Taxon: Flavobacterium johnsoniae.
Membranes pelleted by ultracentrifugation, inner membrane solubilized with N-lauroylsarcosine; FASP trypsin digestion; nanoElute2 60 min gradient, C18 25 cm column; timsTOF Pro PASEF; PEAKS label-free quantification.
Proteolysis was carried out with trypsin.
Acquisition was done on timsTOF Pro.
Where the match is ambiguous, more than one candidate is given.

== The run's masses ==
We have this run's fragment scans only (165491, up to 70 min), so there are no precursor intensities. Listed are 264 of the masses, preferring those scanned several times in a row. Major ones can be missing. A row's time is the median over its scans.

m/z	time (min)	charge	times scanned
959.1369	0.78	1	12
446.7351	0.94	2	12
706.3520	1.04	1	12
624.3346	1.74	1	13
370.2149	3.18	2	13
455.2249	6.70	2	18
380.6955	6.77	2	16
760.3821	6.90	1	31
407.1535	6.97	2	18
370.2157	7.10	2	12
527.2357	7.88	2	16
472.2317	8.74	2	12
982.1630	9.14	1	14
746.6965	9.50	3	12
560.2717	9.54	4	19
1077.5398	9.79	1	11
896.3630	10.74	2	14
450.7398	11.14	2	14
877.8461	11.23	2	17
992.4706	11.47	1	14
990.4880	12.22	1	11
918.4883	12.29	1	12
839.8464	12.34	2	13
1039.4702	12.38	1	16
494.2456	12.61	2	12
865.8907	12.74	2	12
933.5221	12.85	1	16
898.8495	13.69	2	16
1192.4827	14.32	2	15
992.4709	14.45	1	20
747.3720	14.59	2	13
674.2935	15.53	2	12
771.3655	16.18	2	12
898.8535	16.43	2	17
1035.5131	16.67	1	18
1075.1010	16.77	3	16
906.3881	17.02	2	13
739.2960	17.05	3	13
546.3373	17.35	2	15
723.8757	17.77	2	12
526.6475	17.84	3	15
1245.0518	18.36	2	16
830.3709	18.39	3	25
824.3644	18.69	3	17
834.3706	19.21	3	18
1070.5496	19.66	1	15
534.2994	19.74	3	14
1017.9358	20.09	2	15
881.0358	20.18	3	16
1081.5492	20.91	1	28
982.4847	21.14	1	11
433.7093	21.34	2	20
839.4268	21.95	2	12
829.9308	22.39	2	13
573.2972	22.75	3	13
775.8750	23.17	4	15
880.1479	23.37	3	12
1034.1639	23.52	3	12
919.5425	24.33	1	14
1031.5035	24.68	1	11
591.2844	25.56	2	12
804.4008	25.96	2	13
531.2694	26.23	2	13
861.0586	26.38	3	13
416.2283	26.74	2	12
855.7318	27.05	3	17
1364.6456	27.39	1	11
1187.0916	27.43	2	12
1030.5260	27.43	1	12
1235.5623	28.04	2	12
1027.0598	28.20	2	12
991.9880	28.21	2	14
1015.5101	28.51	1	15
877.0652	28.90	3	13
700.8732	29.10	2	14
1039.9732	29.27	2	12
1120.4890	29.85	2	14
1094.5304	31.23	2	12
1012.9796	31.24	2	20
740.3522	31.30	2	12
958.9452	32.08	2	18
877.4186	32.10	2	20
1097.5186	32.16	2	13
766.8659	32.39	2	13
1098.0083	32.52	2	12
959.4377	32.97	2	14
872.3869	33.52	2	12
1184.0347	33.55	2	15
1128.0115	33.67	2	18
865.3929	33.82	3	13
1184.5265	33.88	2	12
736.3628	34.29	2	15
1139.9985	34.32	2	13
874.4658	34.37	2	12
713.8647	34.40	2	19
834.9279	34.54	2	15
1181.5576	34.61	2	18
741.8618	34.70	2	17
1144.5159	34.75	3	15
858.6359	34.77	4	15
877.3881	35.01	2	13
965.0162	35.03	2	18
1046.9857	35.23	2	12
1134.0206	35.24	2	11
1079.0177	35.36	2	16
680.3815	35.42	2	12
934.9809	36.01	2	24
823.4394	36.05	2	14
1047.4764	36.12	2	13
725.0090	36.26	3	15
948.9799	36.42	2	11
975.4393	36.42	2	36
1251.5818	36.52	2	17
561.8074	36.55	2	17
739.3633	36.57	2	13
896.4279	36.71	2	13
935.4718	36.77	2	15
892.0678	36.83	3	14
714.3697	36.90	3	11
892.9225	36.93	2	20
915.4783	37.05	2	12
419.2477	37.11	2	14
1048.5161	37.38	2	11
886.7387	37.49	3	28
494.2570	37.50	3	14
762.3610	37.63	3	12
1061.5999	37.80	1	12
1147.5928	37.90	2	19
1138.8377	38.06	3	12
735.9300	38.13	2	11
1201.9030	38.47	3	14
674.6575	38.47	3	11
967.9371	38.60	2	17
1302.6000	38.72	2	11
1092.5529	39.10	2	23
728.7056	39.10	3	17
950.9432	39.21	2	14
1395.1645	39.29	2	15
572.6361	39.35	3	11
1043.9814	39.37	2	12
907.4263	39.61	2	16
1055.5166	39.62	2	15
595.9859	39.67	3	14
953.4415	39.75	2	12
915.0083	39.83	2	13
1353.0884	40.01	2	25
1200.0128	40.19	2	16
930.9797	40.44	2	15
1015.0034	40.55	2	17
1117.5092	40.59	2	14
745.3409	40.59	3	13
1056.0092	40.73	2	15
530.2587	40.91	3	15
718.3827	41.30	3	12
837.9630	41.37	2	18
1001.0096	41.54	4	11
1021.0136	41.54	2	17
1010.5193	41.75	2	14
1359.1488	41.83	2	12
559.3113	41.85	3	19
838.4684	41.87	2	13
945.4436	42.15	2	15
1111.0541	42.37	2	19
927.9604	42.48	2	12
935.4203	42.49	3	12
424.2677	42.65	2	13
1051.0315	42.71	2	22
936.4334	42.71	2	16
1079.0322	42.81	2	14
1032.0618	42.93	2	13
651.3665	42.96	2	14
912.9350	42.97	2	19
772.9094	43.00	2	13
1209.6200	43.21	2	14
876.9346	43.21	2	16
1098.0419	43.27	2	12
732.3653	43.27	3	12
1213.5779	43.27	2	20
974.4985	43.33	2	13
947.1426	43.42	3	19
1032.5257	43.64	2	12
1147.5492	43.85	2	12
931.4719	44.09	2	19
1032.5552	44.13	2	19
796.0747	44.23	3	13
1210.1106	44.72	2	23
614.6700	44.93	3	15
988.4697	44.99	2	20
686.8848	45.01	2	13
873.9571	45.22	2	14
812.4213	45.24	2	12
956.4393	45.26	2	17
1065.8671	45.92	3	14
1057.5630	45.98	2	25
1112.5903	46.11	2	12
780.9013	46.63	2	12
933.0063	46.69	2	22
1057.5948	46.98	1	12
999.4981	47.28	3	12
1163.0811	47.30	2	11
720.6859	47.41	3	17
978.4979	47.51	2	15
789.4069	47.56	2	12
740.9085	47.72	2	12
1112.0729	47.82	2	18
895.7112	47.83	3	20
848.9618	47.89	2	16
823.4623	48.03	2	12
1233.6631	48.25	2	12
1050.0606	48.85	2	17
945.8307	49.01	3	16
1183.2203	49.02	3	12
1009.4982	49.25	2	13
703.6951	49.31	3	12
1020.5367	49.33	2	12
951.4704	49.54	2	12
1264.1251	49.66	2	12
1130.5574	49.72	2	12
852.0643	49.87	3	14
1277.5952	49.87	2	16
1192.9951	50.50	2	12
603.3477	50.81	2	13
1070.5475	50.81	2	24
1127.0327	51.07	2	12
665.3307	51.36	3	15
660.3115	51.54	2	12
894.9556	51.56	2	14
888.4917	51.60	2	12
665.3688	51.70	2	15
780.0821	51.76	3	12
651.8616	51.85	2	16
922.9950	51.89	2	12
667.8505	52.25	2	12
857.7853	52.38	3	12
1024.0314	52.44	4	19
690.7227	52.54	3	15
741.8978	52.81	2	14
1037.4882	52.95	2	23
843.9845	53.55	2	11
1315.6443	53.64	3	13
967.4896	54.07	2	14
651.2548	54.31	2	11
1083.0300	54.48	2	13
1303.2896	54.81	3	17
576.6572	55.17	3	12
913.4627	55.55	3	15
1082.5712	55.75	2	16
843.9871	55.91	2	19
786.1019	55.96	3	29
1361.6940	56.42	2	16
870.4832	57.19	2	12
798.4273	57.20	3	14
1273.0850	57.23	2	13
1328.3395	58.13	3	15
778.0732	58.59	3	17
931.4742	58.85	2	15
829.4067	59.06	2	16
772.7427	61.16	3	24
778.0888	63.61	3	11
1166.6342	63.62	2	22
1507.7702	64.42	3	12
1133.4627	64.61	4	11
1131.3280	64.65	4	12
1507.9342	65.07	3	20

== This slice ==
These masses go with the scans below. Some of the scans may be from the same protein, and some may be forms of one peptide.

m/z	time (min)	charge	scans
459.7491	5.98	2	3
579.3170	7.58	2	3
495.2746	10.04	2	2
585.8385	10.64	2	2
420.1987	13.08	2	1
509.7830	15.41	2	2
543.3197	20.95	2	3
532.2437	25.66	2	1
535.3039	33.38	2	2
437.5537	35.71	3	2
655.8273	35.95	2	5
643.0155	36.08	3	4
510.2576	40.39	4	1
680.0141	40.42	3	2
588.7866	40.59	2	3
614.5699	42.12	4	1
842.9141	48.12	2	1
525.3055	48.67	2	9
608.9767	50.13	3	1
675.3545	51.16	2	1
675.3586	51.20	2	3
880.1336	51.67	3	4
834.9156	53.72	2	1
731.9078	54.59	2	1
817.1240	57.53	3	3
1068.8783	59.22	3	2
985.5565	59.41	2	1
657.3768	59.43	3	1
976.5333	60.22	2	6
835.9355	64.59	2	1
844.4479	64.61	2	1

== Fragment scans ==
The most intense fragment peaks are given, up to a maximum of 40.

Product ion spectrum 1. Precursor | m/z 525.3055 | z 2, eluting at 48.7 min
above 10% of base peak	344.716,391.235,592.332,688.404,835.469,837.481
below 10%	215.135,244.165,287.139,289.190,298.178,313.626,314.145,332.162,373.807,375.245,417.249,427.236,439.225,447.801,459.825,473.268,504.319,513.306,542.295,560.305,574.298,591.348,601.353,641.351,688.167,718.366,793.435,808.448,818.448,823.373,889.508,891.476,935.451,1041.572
Assignments: 688.40: y6 | 835.47: y7 | 391.24: y3 | 244.17: y2 | 591.35: y5 | 542.30: internal PSLFP | 818.45: y7-NH3 | 298.18: internal PSL | 504.32: y4 | 332.16: internal FPS | 215.14: b2
Peptide matches:
#1 TLFPSLFPK (near certain, 99%)

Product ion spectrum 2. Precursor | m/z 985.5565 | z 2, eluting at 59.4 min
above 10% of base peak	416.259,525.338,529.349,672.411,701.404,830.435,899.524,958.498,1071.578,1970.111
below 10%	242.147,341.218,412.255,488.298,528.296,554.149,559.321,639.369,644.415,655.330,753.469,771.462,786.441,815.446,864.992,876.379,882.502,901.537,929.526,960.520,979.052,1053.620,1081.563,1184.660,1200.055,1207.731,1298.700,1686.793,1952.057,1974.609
Assignments: 1970.11: prec | 1071.58: y9 | 525.34: b5 | 830.44: y7 | 701.40: y6 | 899.52: b8 | 958.50: y8 | 529.35: y4 | 416.26: y3 | 672.41: b6 | 1298.70: y11 | 1184.66: y10 | 644.42: a6 | 341.22: b3 | 882.50: b8-NH3 | 412.26: b4 | 864.99: y15^2 | 786.44: b7 | 815.45: y14^2 | 242.15: b2
Peptide matches:
#1 IQVALFNILQEGDIQIR (near certain, 99%)

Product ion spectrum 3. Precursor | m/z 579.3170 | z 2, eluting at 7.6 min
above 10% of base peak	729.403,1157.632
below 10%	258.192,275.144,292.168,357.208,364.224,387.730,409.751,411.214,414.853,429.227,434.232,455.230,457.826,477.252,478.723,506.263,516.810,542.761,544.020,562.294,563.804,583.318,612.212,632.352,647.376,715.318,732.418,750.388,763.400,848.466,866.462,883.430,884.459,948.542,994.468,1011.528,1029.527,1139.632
Assignments: 729.40: y6 | 883.43: b7 | 429.23: b3 | 866.46: y7 | 1029.53: y8 | 411.21: b3-H2O | 632.35: y5 | 848.47: y7-H2O | 506.26: b8^2 | 292.17: b2 | 750.39: b6-H2O | 275.14: b2-NH3 | 1011.53: b8 | 357.21: internal LDK
Peptide matches:
#1 KYHPELDKK (near certain, 99%)

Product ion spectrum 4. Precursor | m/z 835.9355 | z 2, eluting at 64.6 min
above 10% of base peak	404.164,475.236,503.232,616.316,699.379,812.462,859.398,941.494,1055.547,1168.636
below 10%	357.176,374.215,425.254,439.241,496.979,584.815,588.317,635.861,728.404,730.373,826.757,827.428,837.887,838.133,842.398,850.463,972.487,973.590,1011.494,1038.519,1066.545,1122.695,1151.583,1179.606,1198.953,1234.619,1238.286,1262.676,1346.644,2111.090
Assignments: 699.38: y6 | 503.23: b4 | 812.46: y7 | 1055.55: y9 | 404.16: b3 | 859.40: b7 | 616.32: b5 | 1168.64: y10 | 475.24: a4 | 357.18: internal INE | 584.82: y10^2 | 1038.52: y9-NH3 | 374.22: y3 | 972.49: b8 | 588.32: a5
Peptide matches:
#1 C(pyrocam)IFVINELPDLQAR (likely, 70%)

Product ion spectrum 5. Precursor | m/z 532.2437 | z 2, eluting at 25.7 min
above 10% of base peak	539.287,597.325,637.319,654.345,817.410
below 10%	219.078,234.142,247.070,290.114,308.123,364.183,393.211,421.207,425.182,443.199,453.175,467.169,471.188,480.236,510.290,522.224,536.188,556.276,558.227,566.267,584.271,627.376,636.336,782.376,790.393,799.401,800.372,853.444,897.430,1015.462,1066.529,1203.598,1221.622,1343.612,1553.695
Assignments: 817.41: y7 | 654.35: y6 | 637.32: y6-NH3 | 597.33: y5 | 800.37: y7-NH3 | 471.19: internal YGSY | 510.29: y4 | 219.08: a2 | 290.11: internal YGS-H2O | 308.12: internal YGS | 421.21: internal GSYI | 799.40: y7-H2O | 247.07: b2 | 234.14: y2 | 636.34: y6-H2O | 536.19: b5-H2O | 364.18: internal SYI
Peptide matches:
#1 DMYGSYISK (near certain, 99%)

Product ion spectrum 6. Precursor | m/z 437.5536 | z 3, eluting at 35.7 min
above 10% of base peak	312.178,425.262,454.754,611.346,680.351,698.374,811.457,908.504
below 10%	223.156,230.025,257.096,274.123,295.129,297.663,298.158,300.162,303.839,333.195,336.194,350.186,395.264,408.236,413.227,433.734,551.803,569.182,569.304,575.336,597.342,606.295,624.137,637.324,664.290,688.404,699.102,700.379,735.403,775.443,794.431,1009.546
Assignments: 698.37: y5 | 811.46: y6 | 611.35: y4 | 454.75: y7^2 | 312.18: y2 | 908.50: y7 | 425.26: y3 | 680.35: y5-H2O | 1009.55: y8 | 597.34: internal PISWL | 794.43: y6-NH3 | 408.24: y3-NH3 | 297.66: y4-NH3^2
Peptide matches:
#1 GDETPISWLHR (near certain, 99%)

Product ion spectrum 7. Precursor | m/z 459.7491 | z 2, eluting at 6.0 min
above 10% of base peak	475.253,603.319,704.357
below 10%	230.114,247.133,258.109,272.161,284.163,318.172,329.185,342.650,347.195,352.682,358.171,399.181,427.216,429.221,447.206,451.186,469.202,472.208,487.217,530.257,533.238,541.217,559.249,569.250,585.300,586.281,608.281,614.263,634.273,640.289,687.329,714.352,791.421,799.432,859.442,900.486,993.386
Assignments: 704.36: y6 | 603.32: y5 | 475.25: y4 | 347.20: y3 | 487.22: internal TQQE | 586.28: y5-NH3 | 687.33: y6-NH3 | 358.17: internal TQQ | 585.30: y5-H2O | 352.68: y6^2 | 427.22: b4-NH3 | 329.19: y3-H2O | 230.11: internal TQ | 258.11: internal QE | 799.43: y7-H2O
Peptide matches:
#1 TITQQEAK (near certain, 99%)

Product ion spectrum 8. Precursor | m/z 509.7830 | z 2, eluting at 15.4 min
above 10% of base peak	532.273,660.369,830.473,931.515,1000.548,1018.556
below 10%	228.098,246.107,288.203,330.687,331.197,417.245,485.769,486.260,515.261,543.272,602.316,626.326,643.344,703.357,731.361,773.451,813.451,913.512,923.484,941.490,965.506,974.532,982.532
Assignments: 1018.56: prec | 830.47: y7 | 660.37: y5 | 931.52: y8 | 532.27: y4 | 773.45: y6 | 417.25: y3 | 288.20: y2 | 731.36: b7 | 913.51: y8-H2O | 643.34: y5-NH3 | 602.32: b6 | 228.10: b3-H2O | 813.45: y7-NH3 | 246.11: b3 | 330.69: y5^2 | 703.36: a7
Peptide matches:
#1 STGIKDELR (near certain, 99%)

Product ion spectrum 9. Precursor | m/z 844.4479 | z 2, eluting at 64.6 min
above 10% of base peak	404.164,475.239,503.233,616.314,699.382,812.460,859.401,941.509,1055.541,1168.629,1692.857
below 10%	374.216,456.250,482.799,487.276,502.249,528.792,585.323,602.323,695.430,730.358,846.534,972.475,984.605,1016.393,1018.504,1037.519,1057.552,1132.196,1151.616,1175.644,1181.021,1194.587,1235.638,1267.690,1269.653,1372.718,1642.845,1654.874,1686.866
Assignments: 699.38: y6 | 1055.54: y9 | 859.40: b7-NH3 | 812.46: y7 | 1168.63: y10 | 941.51: y8 | 730.36: b6-NH3 | 374.22: y3 | 1151.62: y10-NH3 | 1037.52: y9-H2O | 1267.69: y11 | 602.32: y5 | 502.25: b4-H2O | 972.48: b8-NH3
Peptide matches:
#1 C(cam)IFVINELPDLQAR (near certain, 99%)

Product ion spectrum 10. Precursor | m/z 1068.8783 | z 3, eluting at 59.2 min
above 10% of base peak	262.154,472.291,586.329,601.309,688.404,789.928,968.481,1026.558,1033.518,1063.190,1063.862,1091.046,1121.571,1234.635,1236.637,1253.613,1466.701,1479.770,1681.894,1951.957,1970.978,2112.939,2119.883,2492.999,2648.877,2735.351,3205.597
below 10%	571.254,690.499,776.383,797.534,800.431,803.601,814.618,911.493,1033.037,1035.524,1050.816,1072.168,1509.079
Assignments: 1970.98: y18 | 1951.96: b17 | 472.29: y4 | 1234.64: b10 | 1033.52: y19-H2O^2 | 1063.19: prec-NH3^3 | 1121.57: b9 | 1236.64: y11-NH3 | 1253.61: b22^2 | 262.15: y2 | 586.33: y5 | 911.49: y8 | 1033.04: b18^2
Peptide matches:
#1 KMVELLDEYIPFVTGSEINDDPLNPISR (very likely, 90%)

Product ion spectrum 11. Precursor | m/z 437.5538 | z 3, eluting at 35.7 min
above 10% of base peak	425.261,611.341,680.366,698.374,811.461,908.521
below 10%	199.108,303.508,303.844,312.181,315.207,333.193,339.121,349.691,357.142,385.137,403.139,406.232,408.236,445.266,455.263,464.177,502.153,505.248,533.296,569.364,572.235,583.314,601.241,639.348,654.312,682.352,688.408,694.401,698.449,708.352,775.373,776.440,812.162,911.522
Same precursor as scan 6 and at about the same time. Recurring here: scan 6's y2, y3, y4, y5, y6 and y7.
Assignments: 698.37: y5 | 908.52: y7 | 425.26: y3 | 811.46: y6 | 611.34: y4 | 680.37: y5-H2O | 312.18: y2 | 406.23: y6^2 | 349.69: y5^2 | 408.24: y3-NH3 | 199.11: internal TP | 385.14: b4-H2O | 403.14: b4
Peptide matches:
#1 GDETPISWLHR (near certain, 99%)

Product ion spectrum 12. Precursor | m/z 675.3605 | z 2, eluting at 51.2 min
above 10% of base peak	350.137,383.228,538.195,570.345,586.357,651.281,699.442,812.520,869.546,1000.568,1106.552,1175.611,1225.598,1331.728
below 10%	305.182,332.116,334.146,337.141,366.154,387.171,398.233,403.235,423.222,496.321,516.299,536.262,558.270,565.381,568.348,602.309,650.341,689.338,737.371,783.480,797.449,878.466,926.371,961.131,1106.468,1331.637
Assignments: 586.36: y6 | 869.55: y9 | 699.44: y7 | 350.14: b3 | 538.20: b5 | 812.52: y8 | 651.28: b6 | 383.23: internal PAIT | 305.18: y3 | 568.35: y6-H2O
Peptide matches:
#1 SDFMGIIPAITGK (near certain, 99%)

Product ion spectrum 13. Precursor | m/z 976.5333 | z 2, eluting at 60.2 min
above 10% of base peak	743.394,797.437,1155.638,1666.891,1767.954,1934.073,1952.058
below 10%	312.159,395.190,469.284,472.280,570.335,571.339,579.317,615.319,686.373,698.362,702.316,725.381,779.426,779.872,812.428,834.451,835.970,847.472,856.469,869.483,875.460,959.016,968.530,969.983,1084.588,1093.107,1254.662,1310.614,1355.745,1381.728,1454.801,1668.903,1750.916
Assignments: 1952.06: prec | 1767.95: y17 | 1666.89: y16 | 743.39: y7 | 797.44: b8 | 1155.64: y11 | 856.47: y8 | 571.34: y5 | 779.43: b8-H2O | 698.36: b7 | 686.37: y6 | 472.28: y4 | 1084.59: y10 | 875.46: y17-H2O^2 | 579.32: b6-H2O | 1750.92: y17-NH3 | 725.38: y7-H2O | 1454.80: y14 | 1355.75: y13 | 1381.73: b14
Peptide matches:
#1 LATPDVTVADLIGDVDPIK (near certain, 99%)

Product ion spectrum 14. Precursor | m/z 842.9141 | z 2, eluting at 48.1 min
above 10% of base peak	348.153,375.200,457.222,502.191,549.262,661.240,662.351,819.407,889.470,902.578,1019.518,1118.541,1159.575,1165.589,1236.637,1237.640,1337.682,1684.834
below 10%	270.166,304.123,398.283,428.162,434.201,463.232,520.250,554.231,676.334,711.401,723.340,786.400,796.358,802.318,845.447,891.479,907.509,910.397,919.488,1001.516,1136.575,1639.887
Assignments: 1684.83: prec | 889.47: y8 | 1165.59: y10 | 662.35: y6 | 348.15: b3 | 549.26: y5 | 1237.64: y11+i | 1118.54: b10-H2O | 375.20: y3 | 1337.68: y12 | 1236.64: y11 | 1136.58: b10 | 796.36: b7 | 520.25: b5 | 910.40: b8
Peptide matches:
#1 M(ox)SITAFENLISSAER (near certain, 99%)

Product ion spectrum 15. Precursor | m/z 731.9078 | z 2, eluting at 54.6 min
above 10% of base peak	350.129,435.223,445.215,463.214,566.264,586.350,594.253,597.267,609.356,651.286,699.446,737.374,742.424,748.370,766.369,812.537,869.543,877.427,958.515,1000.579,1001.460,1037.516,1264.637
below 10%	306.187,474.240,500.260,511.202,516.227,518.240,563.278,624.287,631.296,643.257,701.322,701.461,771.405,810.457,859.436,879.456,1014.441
Against scan 12, the neutral mass is about 113.09 Da heavier. The peaks in common include scan 12's y6, y7, y8 and y9. Shifted by that mass: scan 12's b5 to 651.29 (b6 here).
Assignments: 869.54: y9 | 586.35: y6 | 699.45: y7 | 566.26: a5 | 1000.58: y10 | 594.25: b5 | 463.21: b4 | 651.29: b6 | 435.22: a4 | 812.54: y8 | 445.22: b4-H2O | 859.44: b8-H2O
Peptide matches:
#1 LSDFMGIIPAITGK (very likely, 90%)

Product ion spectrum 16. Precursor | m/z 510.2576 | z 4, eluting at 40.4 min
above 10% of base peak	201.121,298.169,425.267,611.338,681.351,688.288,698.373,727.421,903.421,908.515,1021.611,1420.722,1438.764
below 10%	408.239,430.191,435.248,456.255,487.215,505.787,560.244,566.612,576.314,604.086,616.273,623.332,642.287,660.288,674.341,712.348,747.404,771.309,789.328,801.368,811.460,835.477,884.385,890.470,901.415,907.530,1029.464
Relative to scan 11, the neutral mass is about 727.36 Da heavier. Recurring here: that scan's y3, y4, y5, y6 and y7.
Assignments: 698.37: y5 | 908.52: y7 | 611.34: y4 | 681.35: y5-NH3 | 1420.72: y12-H2O | 425.27: y3 | 1438.76: y12 | 201.12: a2 | 811.46: y6 | 408.24: y3-NH3 | 1029.46: b9
Peptide matches:
#1 DLIEEKGDETPISWLHR (very likely, 90%)

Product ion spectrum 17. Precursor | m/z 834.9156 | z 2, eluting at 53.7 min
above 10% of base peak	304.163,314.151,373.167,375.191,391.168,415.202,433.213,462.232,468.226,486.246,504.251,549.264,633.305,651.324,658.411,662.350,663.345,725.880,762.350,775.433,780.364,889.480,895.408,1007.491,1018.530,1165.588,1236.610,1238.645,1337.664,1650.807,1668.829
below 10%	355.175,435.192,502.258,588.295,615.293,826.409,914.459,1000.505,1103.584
Relative to scan 14, this peptide measures about 16.00 Da lighter. The peaks in common include that scan's y5, y6, y8, y10 and y12. Moved by the same mass: that scan's b5 to 504.25, b7 to 780.36.
Assignments: 1165.59: y10 | 549.26: y5 | 1337.66: y12 | 1018.53: y9 | 1668.83: prec | 889.48: y8 | 662.35: y6 | 462.23: y4 | 433.21: b4 | 651.32: b6 | 775.43: y7 | 633.31: b6-H2O | 415.20: b4-H2O | 314.15: b3-H2O | 725.88: y13^2 | 304.16: y2 | 504.25: b5 | 780.36: b7 | 762.35: b7-H2O | 1007.49: b9 | 826.41: prec-NH3^2 | 1000.51: y9-H2O
Peptide matches:
#1 MSITAFENLISSAER (near certain, 99%)

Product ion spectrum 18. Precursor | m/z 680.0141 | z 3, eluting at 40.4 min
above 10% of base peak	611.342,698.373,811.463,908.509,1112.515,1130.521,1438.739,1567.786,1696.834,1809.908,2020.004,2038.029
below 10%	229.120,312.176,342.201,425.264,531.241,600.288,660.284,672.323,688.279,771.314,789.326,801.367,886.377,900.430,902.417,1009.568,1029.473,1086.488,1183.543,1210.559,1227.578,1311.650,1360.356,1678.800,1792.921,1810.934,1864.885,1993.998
The same neutral mass as scan 16, in a different charge state and at about the same time. Recurring here: scan 16's b9, y3, y4, y5, y6, y7 and y12.
Assignments: 2038.03: prec | 908.51: y7 | 698.37: y5 | 1696.83: y14 | 1809.91: y15 | 1130.52: b10 | 611.34: y4 | 811.46: y6 | 1112.52: b10-H2O | 1567.79: y13 | 1438.74: y12 | 1029.47: b9 | 425.26: y3 | 1678.80: y14-H2O | 1227.58: b11 | 1009.57: y8 | 229.12: b2 | 900.43: b8 | 342.20: b3 | 600.29: b5 | 1210.56: b11-NH3 | 312.18: y2
Peptide matches:
#1 DLIEEKGDETPISWLHR (near certain, 99%)

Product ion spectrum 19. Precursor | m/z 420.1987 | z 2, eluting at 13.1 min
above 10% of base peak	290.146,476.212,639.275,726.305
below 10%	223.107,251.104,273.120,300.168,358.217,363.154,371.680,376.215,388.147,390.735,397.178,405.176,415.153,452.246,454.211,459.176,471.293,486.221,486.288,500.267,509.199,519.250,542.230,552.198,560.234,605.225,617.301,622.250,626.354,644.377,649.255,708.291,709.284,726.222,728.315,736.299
Assignments: 726.31: y6 | 639.28: y5 | 476.21: y4 | 290.15: y2 | 405.18: y3 | 709.28: y6-NH3 | 273.12: y2-NH3 | 388.15: y3-NH3 | 622.25: y5-NH3 | 223.11: internal SY-CO | 708.29: y6-H2O | 251.10: internal SY
Peptide matches:
#1 LSYADDR (near certain, 99%)

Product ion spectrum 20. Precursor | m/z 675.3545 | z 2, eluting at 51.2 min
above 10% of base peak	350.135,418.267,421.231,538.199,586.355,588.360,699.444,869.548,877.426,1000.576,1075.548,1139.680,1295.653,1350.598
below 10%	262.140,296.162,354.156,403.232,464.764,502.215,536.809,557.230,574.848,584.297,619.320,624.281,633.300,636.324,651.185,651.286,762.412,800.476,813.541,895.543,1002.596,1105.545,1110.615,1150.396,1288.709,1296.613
The same precursor as scan 12 and at about the same time. Recurring here: that scan's b3, b5, b6, y6, y7 and y9.
Assignments: 586.36: y6 | 869.55: y9 | 699.44: y7 | 350.14: b3 | 418.27: y4 | 538.20: b5 | 1000.58: y10 | 651.29: b6
Peptide matches:
#1 SDFMGIIPAITGK (very likely, 90%)

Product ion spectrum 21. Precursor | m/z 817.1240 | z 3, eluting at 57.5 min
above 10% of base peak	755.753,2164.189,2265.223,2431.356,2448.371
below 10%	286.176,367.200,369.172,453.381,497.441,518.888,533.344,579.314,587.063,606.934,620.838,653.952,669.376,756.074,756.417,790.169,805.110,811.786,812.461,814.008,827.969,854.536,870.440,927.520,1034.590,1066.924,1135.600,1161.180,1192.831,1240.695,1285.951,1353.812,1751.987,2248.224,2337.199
Against scan 13, the neutral mass is about 497.30 Da heavier. Moved by the same mass: scan 13's y7 to 1240.70 (y12 here), y16 to 2164.19 (y21 here), y17 to 2265.22 (y22 here).
Assignments: 2164.19: y21 | 755.75: y22^3 | 2265.22: y22 | 2248.22: y22-NH3 | 854.54: y8 | 1751.99: y17 | 579.31: b6-H2O | 286.18: b3 | 1240.70: y12 | 620.84: y12^2
Peptide matches:
#1 LATPDVTVADLIGDVDPIKAANLK (toss-up, 60%)

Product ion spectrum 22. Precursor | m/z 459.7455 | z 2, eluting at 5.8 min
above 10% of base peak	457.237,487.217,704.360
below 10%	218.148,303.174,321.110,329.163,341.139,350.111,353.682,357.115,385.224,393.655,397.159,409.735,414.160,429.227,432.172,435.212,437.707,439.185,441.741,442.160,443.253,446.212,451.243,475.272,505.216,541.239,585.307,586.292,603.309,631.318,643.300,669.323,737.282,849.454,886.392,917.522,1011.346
Assignments: 704.36: y6 | 487.22: internal TQQE | 457.24: y4-H2O | 586.29: y5-NH3 | 585.31: y5-H2O | 218.15: y2 | 451.24: prec-NH3^2 | 603.31: y5
Peptide matches:
#1 TITQQEAK (likely, 80%)

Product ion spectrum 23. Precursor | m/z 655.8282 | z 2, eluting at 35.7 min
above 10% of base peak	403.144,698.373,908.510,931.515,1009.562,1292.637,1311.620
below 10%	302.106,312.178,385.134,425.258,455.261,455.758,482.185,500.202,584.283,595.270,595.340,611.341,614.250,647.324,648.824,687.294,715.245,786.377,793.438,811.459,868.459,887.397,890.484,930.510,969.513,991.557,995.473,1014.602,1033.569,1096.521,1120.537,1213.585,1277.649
Same neutral mass as scan 11, in a different charge state and at about the same time. Recurring here: scan 11's b4, y2, y3, y4, y5, y6 and y7.
Assignments: 908.51: y7 | 698.37: y5 | 1009.56: y8 | 403.14: b4 | 811.46: y6 | 611.34: y4 | 425.26: y3 | 385.13: b4-H2O | 991.56: y8-H2O | 647.32: prec-NH3^2 | 793.44: y6-H2O | 482.19: b5-H2O | 312.18: y2 | 595.27: b6-H2O | 500.20: b5
Peptide matches:
#1 GDETPISWLHR (near certain, 99%)

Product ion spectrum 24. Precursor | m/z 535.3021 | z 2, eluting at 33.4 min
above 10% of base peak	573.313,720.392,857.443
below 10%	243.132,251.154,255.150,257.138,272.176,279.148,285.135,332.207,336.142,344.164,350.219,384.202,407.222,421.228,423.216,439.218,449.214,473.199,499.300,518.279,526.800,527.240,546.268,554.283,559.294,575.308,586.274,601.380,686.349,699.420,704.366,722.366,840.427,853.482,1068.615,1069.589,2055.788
Assignments: 857.44: y7 | 720.39: y6 | 573.31: y5 | 350.22: b3 | 840.43: y7-NH3 | 332.21: b3-H2O | 272.18: y2 | 473.20: internal HFGM | 285.14: internal HF | 257.14: internal HF-CO | 255.15: y2-NH3
Peptide matches:
#1 VIHFGMIPR (near certain, 99%)

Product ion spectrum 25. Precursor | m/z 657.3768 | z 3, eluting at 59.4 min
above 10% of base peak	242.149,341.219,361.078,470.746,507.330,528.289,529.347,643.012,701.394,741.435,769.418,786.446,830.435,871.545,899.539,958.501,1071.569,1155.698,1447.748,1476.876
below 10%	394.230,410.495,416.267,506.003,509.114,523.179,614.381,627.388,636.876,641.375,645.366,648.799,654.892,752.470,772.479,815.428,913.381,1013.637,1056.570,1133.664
The same neutral mass as scan 2, at another charge and at about the same time. Recurring here: scan 2's b7, b8, y3, y4, y6, y7, y8 and y9.
Assignments: 701.39: y6 | 786.45: b7 | 830.44: y7 | 899.54: b8 | 958.50: y8 | 470.75: y8-H2O^2 | 341.22: b3 | 529.35: y4 | 507.33: b5-H2O | 871.55: a8 | 1071.57: y9 | 769.42: b7-NH3 | 242.15: b2 | 416.27: y3
Peptide matches:
#1 IQVALFNILQEGDIQIR (near certain, 99%)

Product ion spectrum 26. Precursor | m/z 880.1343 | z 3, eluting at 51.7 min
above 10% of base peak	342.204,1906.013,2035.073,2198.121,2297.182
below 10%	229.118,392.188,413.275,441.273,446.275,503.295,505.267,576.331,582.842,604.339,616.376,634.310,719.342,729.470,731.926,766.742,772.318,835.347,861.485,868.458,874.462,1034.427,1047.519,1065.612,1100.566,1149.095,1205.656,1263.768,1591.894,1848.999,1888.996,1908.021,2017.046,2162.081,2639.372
Assignments: 2198.12: y21 | 1906.01: y19 | 2035.07: y20 | 2297.18: y22 | 342.20: b3 | 441.27: b4 | 1591.89: y16 | 616.38: y6 | 1205.66: y23^2 | 229.12: b2 | 503.30: y5 | 1849.00: y18 | 1065.61: y10 | 874.46: prec-NH3^3 | 413.28: a4 | 505.27: internal ELVY | 729.47: y7 | 1889.00: y19-NH3 | 582.84: y11^2 | 2017.05: y20-H2O | 1263.77: y12 | 731.93: y15^2 | 1149.10: y22^2 | 604.34: b5 | 446.28: y4 | 1047.52: b9
Peptide matches:
#1 VELVYEGEQEGAAVVAQHLIGSAIR (near certain, 99%)

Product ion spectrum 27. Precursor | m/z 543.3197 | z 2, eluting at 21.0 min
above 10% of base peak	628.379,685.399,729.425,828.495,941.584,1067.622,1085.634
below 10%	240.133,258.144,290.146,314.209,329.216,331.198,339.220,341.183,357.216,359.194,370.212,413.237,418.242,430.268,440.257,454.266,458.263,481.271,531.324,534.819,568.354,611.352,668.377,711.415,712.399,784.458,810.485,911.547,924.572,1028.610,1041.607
Assignments: 628.38: y5 | 729.43: y6 | 828.50: y7 | 1085.63: prec | 941.58: y8 | 810.49: y7-H2O | 240.13: b3-H2O | 531.32: y4 | 258.14: b3 | 1028.61: y9 | 712.40: y6-NH3 | 611.35: y5-NH3 | 458.26: b5 | 357.22: b4 | 418.24: y3 | 711.42: y6-H2O | 329.22: a4 | 440.26: b5-H2O | 430.27: a5 | 314.21: internal IVT | 454.27: internal PLKD | 290.15: y2
Peptide matches:
#1 GSIVTPLKDR (near certain, 99%)

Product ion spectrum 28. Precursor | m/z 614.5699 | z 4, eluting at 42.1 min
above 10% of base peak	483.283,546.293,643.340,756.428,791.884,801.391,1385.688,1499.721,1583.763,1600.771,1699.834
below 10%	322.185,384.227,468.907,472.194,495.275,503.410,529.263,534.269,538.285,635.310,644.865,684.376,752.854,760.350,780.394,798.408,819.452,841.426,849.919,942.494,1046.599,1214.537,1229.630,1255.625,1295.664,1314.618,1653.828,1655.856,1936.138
Assignments: 643.34: y5 | 1600.77: b15 | 756.43: y6 | 1583.76: b15-NH3 | 1499.72: b14 | 1385.69: b13 | 1699.83: b16 | 791.88: b15-H2O^2 | 483.28: b5 | 546.29: y4 | 841.43: b16-H2O^2 | 534.27: b15^3 | 798.41: b8-H2O | 529.26: y4-NH3 | 384.23: b4
Peptide matches:
#1 TGKPVFEGVHGFENTVIPELER (very likely, 90%)

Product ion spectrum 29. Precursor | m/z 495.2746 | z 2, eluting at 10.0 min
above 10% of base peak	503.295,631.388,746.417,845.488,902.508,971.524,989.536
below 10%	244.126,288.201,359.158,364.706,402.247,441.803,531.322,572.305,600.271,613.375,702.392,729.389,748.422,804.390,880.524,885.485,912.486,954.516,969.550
Assignments: 989.54: prec | 746.42: y6 | 631.39: y5 | 503.30: y4 | 902.51: y8 | 845.49: y7 | 288.20: y2 | 402.25: y3 | 729.39: y6-NH3 | 244.13: b3 | 885.49: y8-NH3 | 359.16: b4 | 613.38: y5-H2O | 364.71: y6-H2O^2
Peptide matches:
#1 SGVDKTNLR (near certain, 99%)

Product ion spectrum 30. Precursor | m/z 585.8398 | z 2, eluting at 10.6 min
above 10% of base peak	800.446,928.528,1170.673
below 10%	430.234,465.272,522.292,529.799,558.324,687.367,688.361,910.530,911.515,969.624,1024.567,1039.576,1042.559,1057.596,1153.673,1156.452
Assignments: 1170.67: prec | 928.53: y8 | 800.45: y7 | 1057.60: y9 | 1039.58: y9-H2O | 687.37: y6 | 430.23: y4 | 558.32: y5 | 1024.57: b9 | 910.53: y8-H2O | 911.52: y8-NH3
Peptide matches:
#1 IEKLEKPGEK (near certain, 99%)

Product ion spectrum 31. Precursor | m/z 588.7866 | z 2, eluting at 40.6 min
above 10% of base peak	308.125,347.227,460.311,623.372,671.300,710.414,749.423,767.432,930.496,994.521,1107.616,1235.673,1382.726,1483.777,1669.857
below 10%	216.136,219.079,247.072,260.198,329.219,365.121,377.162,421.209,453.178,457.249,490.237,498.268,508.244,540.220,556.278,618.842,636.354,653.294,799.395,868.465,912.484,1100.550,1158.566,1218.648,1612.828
Against scan 5, this peptide measures about 113.09 Da heavier. Recurring here: that scan's b2. Moved by the same mass: scan 5's y2 to 347.23 (y3 here), y4 to 623.37 (y5 here), y5 to 710.41 (y6 here), y6 to 767.43 (y7 here), y7 to 930.50 (y8 here).
Assignments: 767.43: y7 | 930.50: y8 | 347.23: y3 | 710.41: y6 | 623.37: y5 | 308.13: internal YGS | 460.31: y4 | 749.42: y7-H2O | 219.08: a2 | 216.14: internal SK | 912.48: y8-H2O | 329.22: y3-H2O | 421.21: internal GSYI | 247.07: b2 | 260.20: y2
Peptide matches:
#1 DMYGSYISKL (near certain, 99%)

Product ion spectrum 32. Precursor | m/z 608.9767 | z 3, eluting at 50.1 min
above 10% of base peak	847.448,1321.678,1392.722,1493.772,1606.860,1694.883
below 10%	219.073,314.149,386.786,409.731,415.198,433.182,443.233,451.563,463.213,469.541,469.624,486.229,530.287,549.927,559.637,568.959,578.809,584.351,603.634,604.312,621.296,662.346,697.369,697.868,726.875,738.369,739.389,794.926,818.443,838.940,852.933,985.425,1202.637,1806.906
Against scan 17, this peptide measures about 156.09 Da heavier. Shifted by that mass: that scan's y6 to 818.44 (y7 here), y10 to 1321.68 (y11 here), y12 to 1493.77 (y13 here).
Assignments: 1493.77: y13 | 1392.72: y12 | 1606.86: y14 | 1321.68: y11 | 847.45: y15^2 | 578.81: y10-H2O^2 | 314.15: b3-H2O | 838.94: y15-NH3^2 | 443.23: y3-NH3 | 415.20: b4-H2O | 409.73: y7^2 | 818.44: y7 | 794.93: y14-H2O^2
Peptide matches:
#1 MSITAFENLISSAERR (very likely, 90%)

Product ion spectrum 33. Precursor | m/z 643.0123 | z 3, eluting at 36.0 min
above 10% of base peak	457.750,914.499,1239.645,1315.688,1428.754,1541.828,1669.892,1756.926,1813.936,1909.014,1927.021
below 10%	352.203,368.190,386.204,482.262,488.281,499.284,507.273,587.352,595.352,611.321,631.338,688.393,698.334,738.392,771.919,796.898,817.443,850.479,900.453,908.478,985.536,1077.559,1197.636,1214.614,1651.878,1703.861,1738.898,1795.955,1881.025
Assignments: 1813.94: y16 | 1927.02: prec | 1428.75: y12 | 1756.93: y15 | 1541.83: y13 | 914.50: y8 | 1669.89: y14 | 457.75: y8^2 | 1315.69: y11 | 1239.65: b11 | 817.44: y7 | 850.48: b8 | 488.28: y4 | 688.39: y6 | 1214.61: y10 | 1077.56: y9 | 386.20: b4 | 1738.90: y15-H2O | 611.32: b11-H2O^2 | 587.35: y5 | 368.19: b4-H2O | 1651.88: y14-H2O | 499.28: b5 | 1795.96: y16-H2O | 482.26: b5-NH3 | 595.35: b6-NH3 | 507.27: b9^2
Peptide matches:
#1 IGSQILTHYPETVEIAR (near certain, 99%)

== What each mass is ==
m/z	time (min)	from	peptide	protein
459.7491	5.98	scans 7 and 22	TITQQEAK	Magnesium chelatase subunit I (A0A1M5QNE8)
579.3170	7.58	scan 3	KYHPELDKK	Magnesium chelatase subunit I (A0A1M5QNE8)
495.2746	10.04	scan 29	SGVDKTNLR	Magnesium chelatase subunit I (A0A1M5QNE8)
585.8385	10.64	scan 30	IEKLEKPGEK	Magnesium chelatase subunit I (A0A1M5QNE8)
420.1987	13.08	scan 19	LSYADDR	Magnesium chelatase subunit I (A0A1M5QNE8)
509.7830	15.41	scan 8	STGIKDELR	Magnesium chelatase subunit I (A0A1M5QNE8)
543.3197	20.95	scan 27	GSIVTPLKDR	Magnesium chelatase subunit I (A0A1M5QNE8)
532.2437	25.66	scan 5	DMYGSYISK	Magnesium chelatase subunit I (A0A1M5QNE8)
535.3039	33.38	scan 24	VIHFGMIPR	Magnesium chelatase subunit I (A0A1M5QNE8)
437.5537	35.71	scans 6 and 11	GDETPISWLHR	Magnesium chelatase subunit I (A0A1M5QNE8)
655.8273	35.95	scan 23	GDETPISWLHR	Magnesium chelatase subunit I (A0A1M5QNE8)
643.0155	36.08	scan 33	IGSQILTHYPETVEIAR	Magnesium chelatase subunit I (A0A1M5QNE8)
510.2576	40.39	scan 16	DLIEEKGDETPISWLHR	Magnesium chelatase subunit I (A0A1M5QNE8)
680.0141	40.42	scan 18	DLIEEKGDETPISWLHR	Magnesium chelatase subunit I (A0A1M5QNE8)
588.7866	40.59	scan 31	DMYGSYISKL	Magnesium chelatase subunit I (A0A1M5QNE8)
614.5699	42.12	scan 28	TGKPVFEGVHGFENTVIPELER	Magnesium chelatase subunit I (A0A1M5QNE8)
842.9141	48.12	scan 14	M(ox)SITAFENLISSAER	Magnesium chelatase subunit I (A0A1M5QNE8)
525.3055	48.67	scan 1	TLFPSLFPK	Magnesium chelatase subunit I (A0A1M5QNE8)
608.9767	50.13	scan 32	MSITAFENLISSAERR	Magnesium chelatase subunit I (A0A1M5QNE8)
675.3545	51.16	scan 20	SDFMGIIPAITGK	Magnesium chelatase subunit I (A0A1M5QNE8)
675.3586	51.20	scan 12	SDFMGIIPAITGK	Magnesium chelatase subunit I (A0A1M5QNE8)
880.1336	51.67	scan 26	VELVYEGEQEGAAVVAQHLIGSAIR	Magnesium chelatase subunit I (A0A1M5QNE8)
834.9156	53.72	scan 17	MSITAFENLISSAER	Magnesium chelatase subunit I (A0A1M5QNE8)
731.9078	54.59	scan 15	LSDFMGIIPAITGK	Magnesium chelatase subunit I (A0A1M5QNE8)
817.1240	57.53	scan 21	LATPDVTVADLIGDVDPIKAANLK (uncertain)	Magnesium chelatase subunit I (A0A1M5QNE8), if the peptide is right
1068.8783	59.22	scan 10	KMVELLDEYIPFVTGSEINDDPLNPISR	Magnesium chelatase subunit I (A0A1M5QNE8)
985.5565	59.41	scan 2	IQVALFNILQEGDIQIR	Magnesium chelatase subunit I (A0A1M5QNE8)
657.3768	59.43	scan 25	IQVALFNILQEGDIQIR	Magnesium chelatase subunit I (A0A1M5QNE8)
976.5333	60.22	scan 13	LATPDVTVADLIGDVDPIK	Magnesium chelatase subunit I (A0A1M5QNE8)
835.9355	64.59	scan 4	C(pyrocam)IFVINELPDLQAR (uncertain)	Magnesium chelatase subunit I (A0A1M5QNE8), if the peptide is right
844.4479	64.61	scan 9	C(cam)IFVINELPDLQAR	Magnesium chelatase subunit I (A0A1M5QNE8)

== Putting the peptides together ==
- Scans 1, 2, 3, 5, 6, 7, 8, 9, 10, 11, 12, 13, 14, 15, 16, 17, 18, 19, 20, 23, 24, 25, 26, 27, 28, 29, 30, 31, 32 and 33: 24 peptides of Magnesium chelatase subunit I (SAMN05444388_10792, A0A1M5QNE8). These scans cover residues 19-27, 36-57, 81-108, 112-128, 136-154, 160-175, 179-209, 234-268, 310-325, 329-395, 438-446 and 478-487 of its 487 residues. Scans 4, 21 and 22 may belong here too.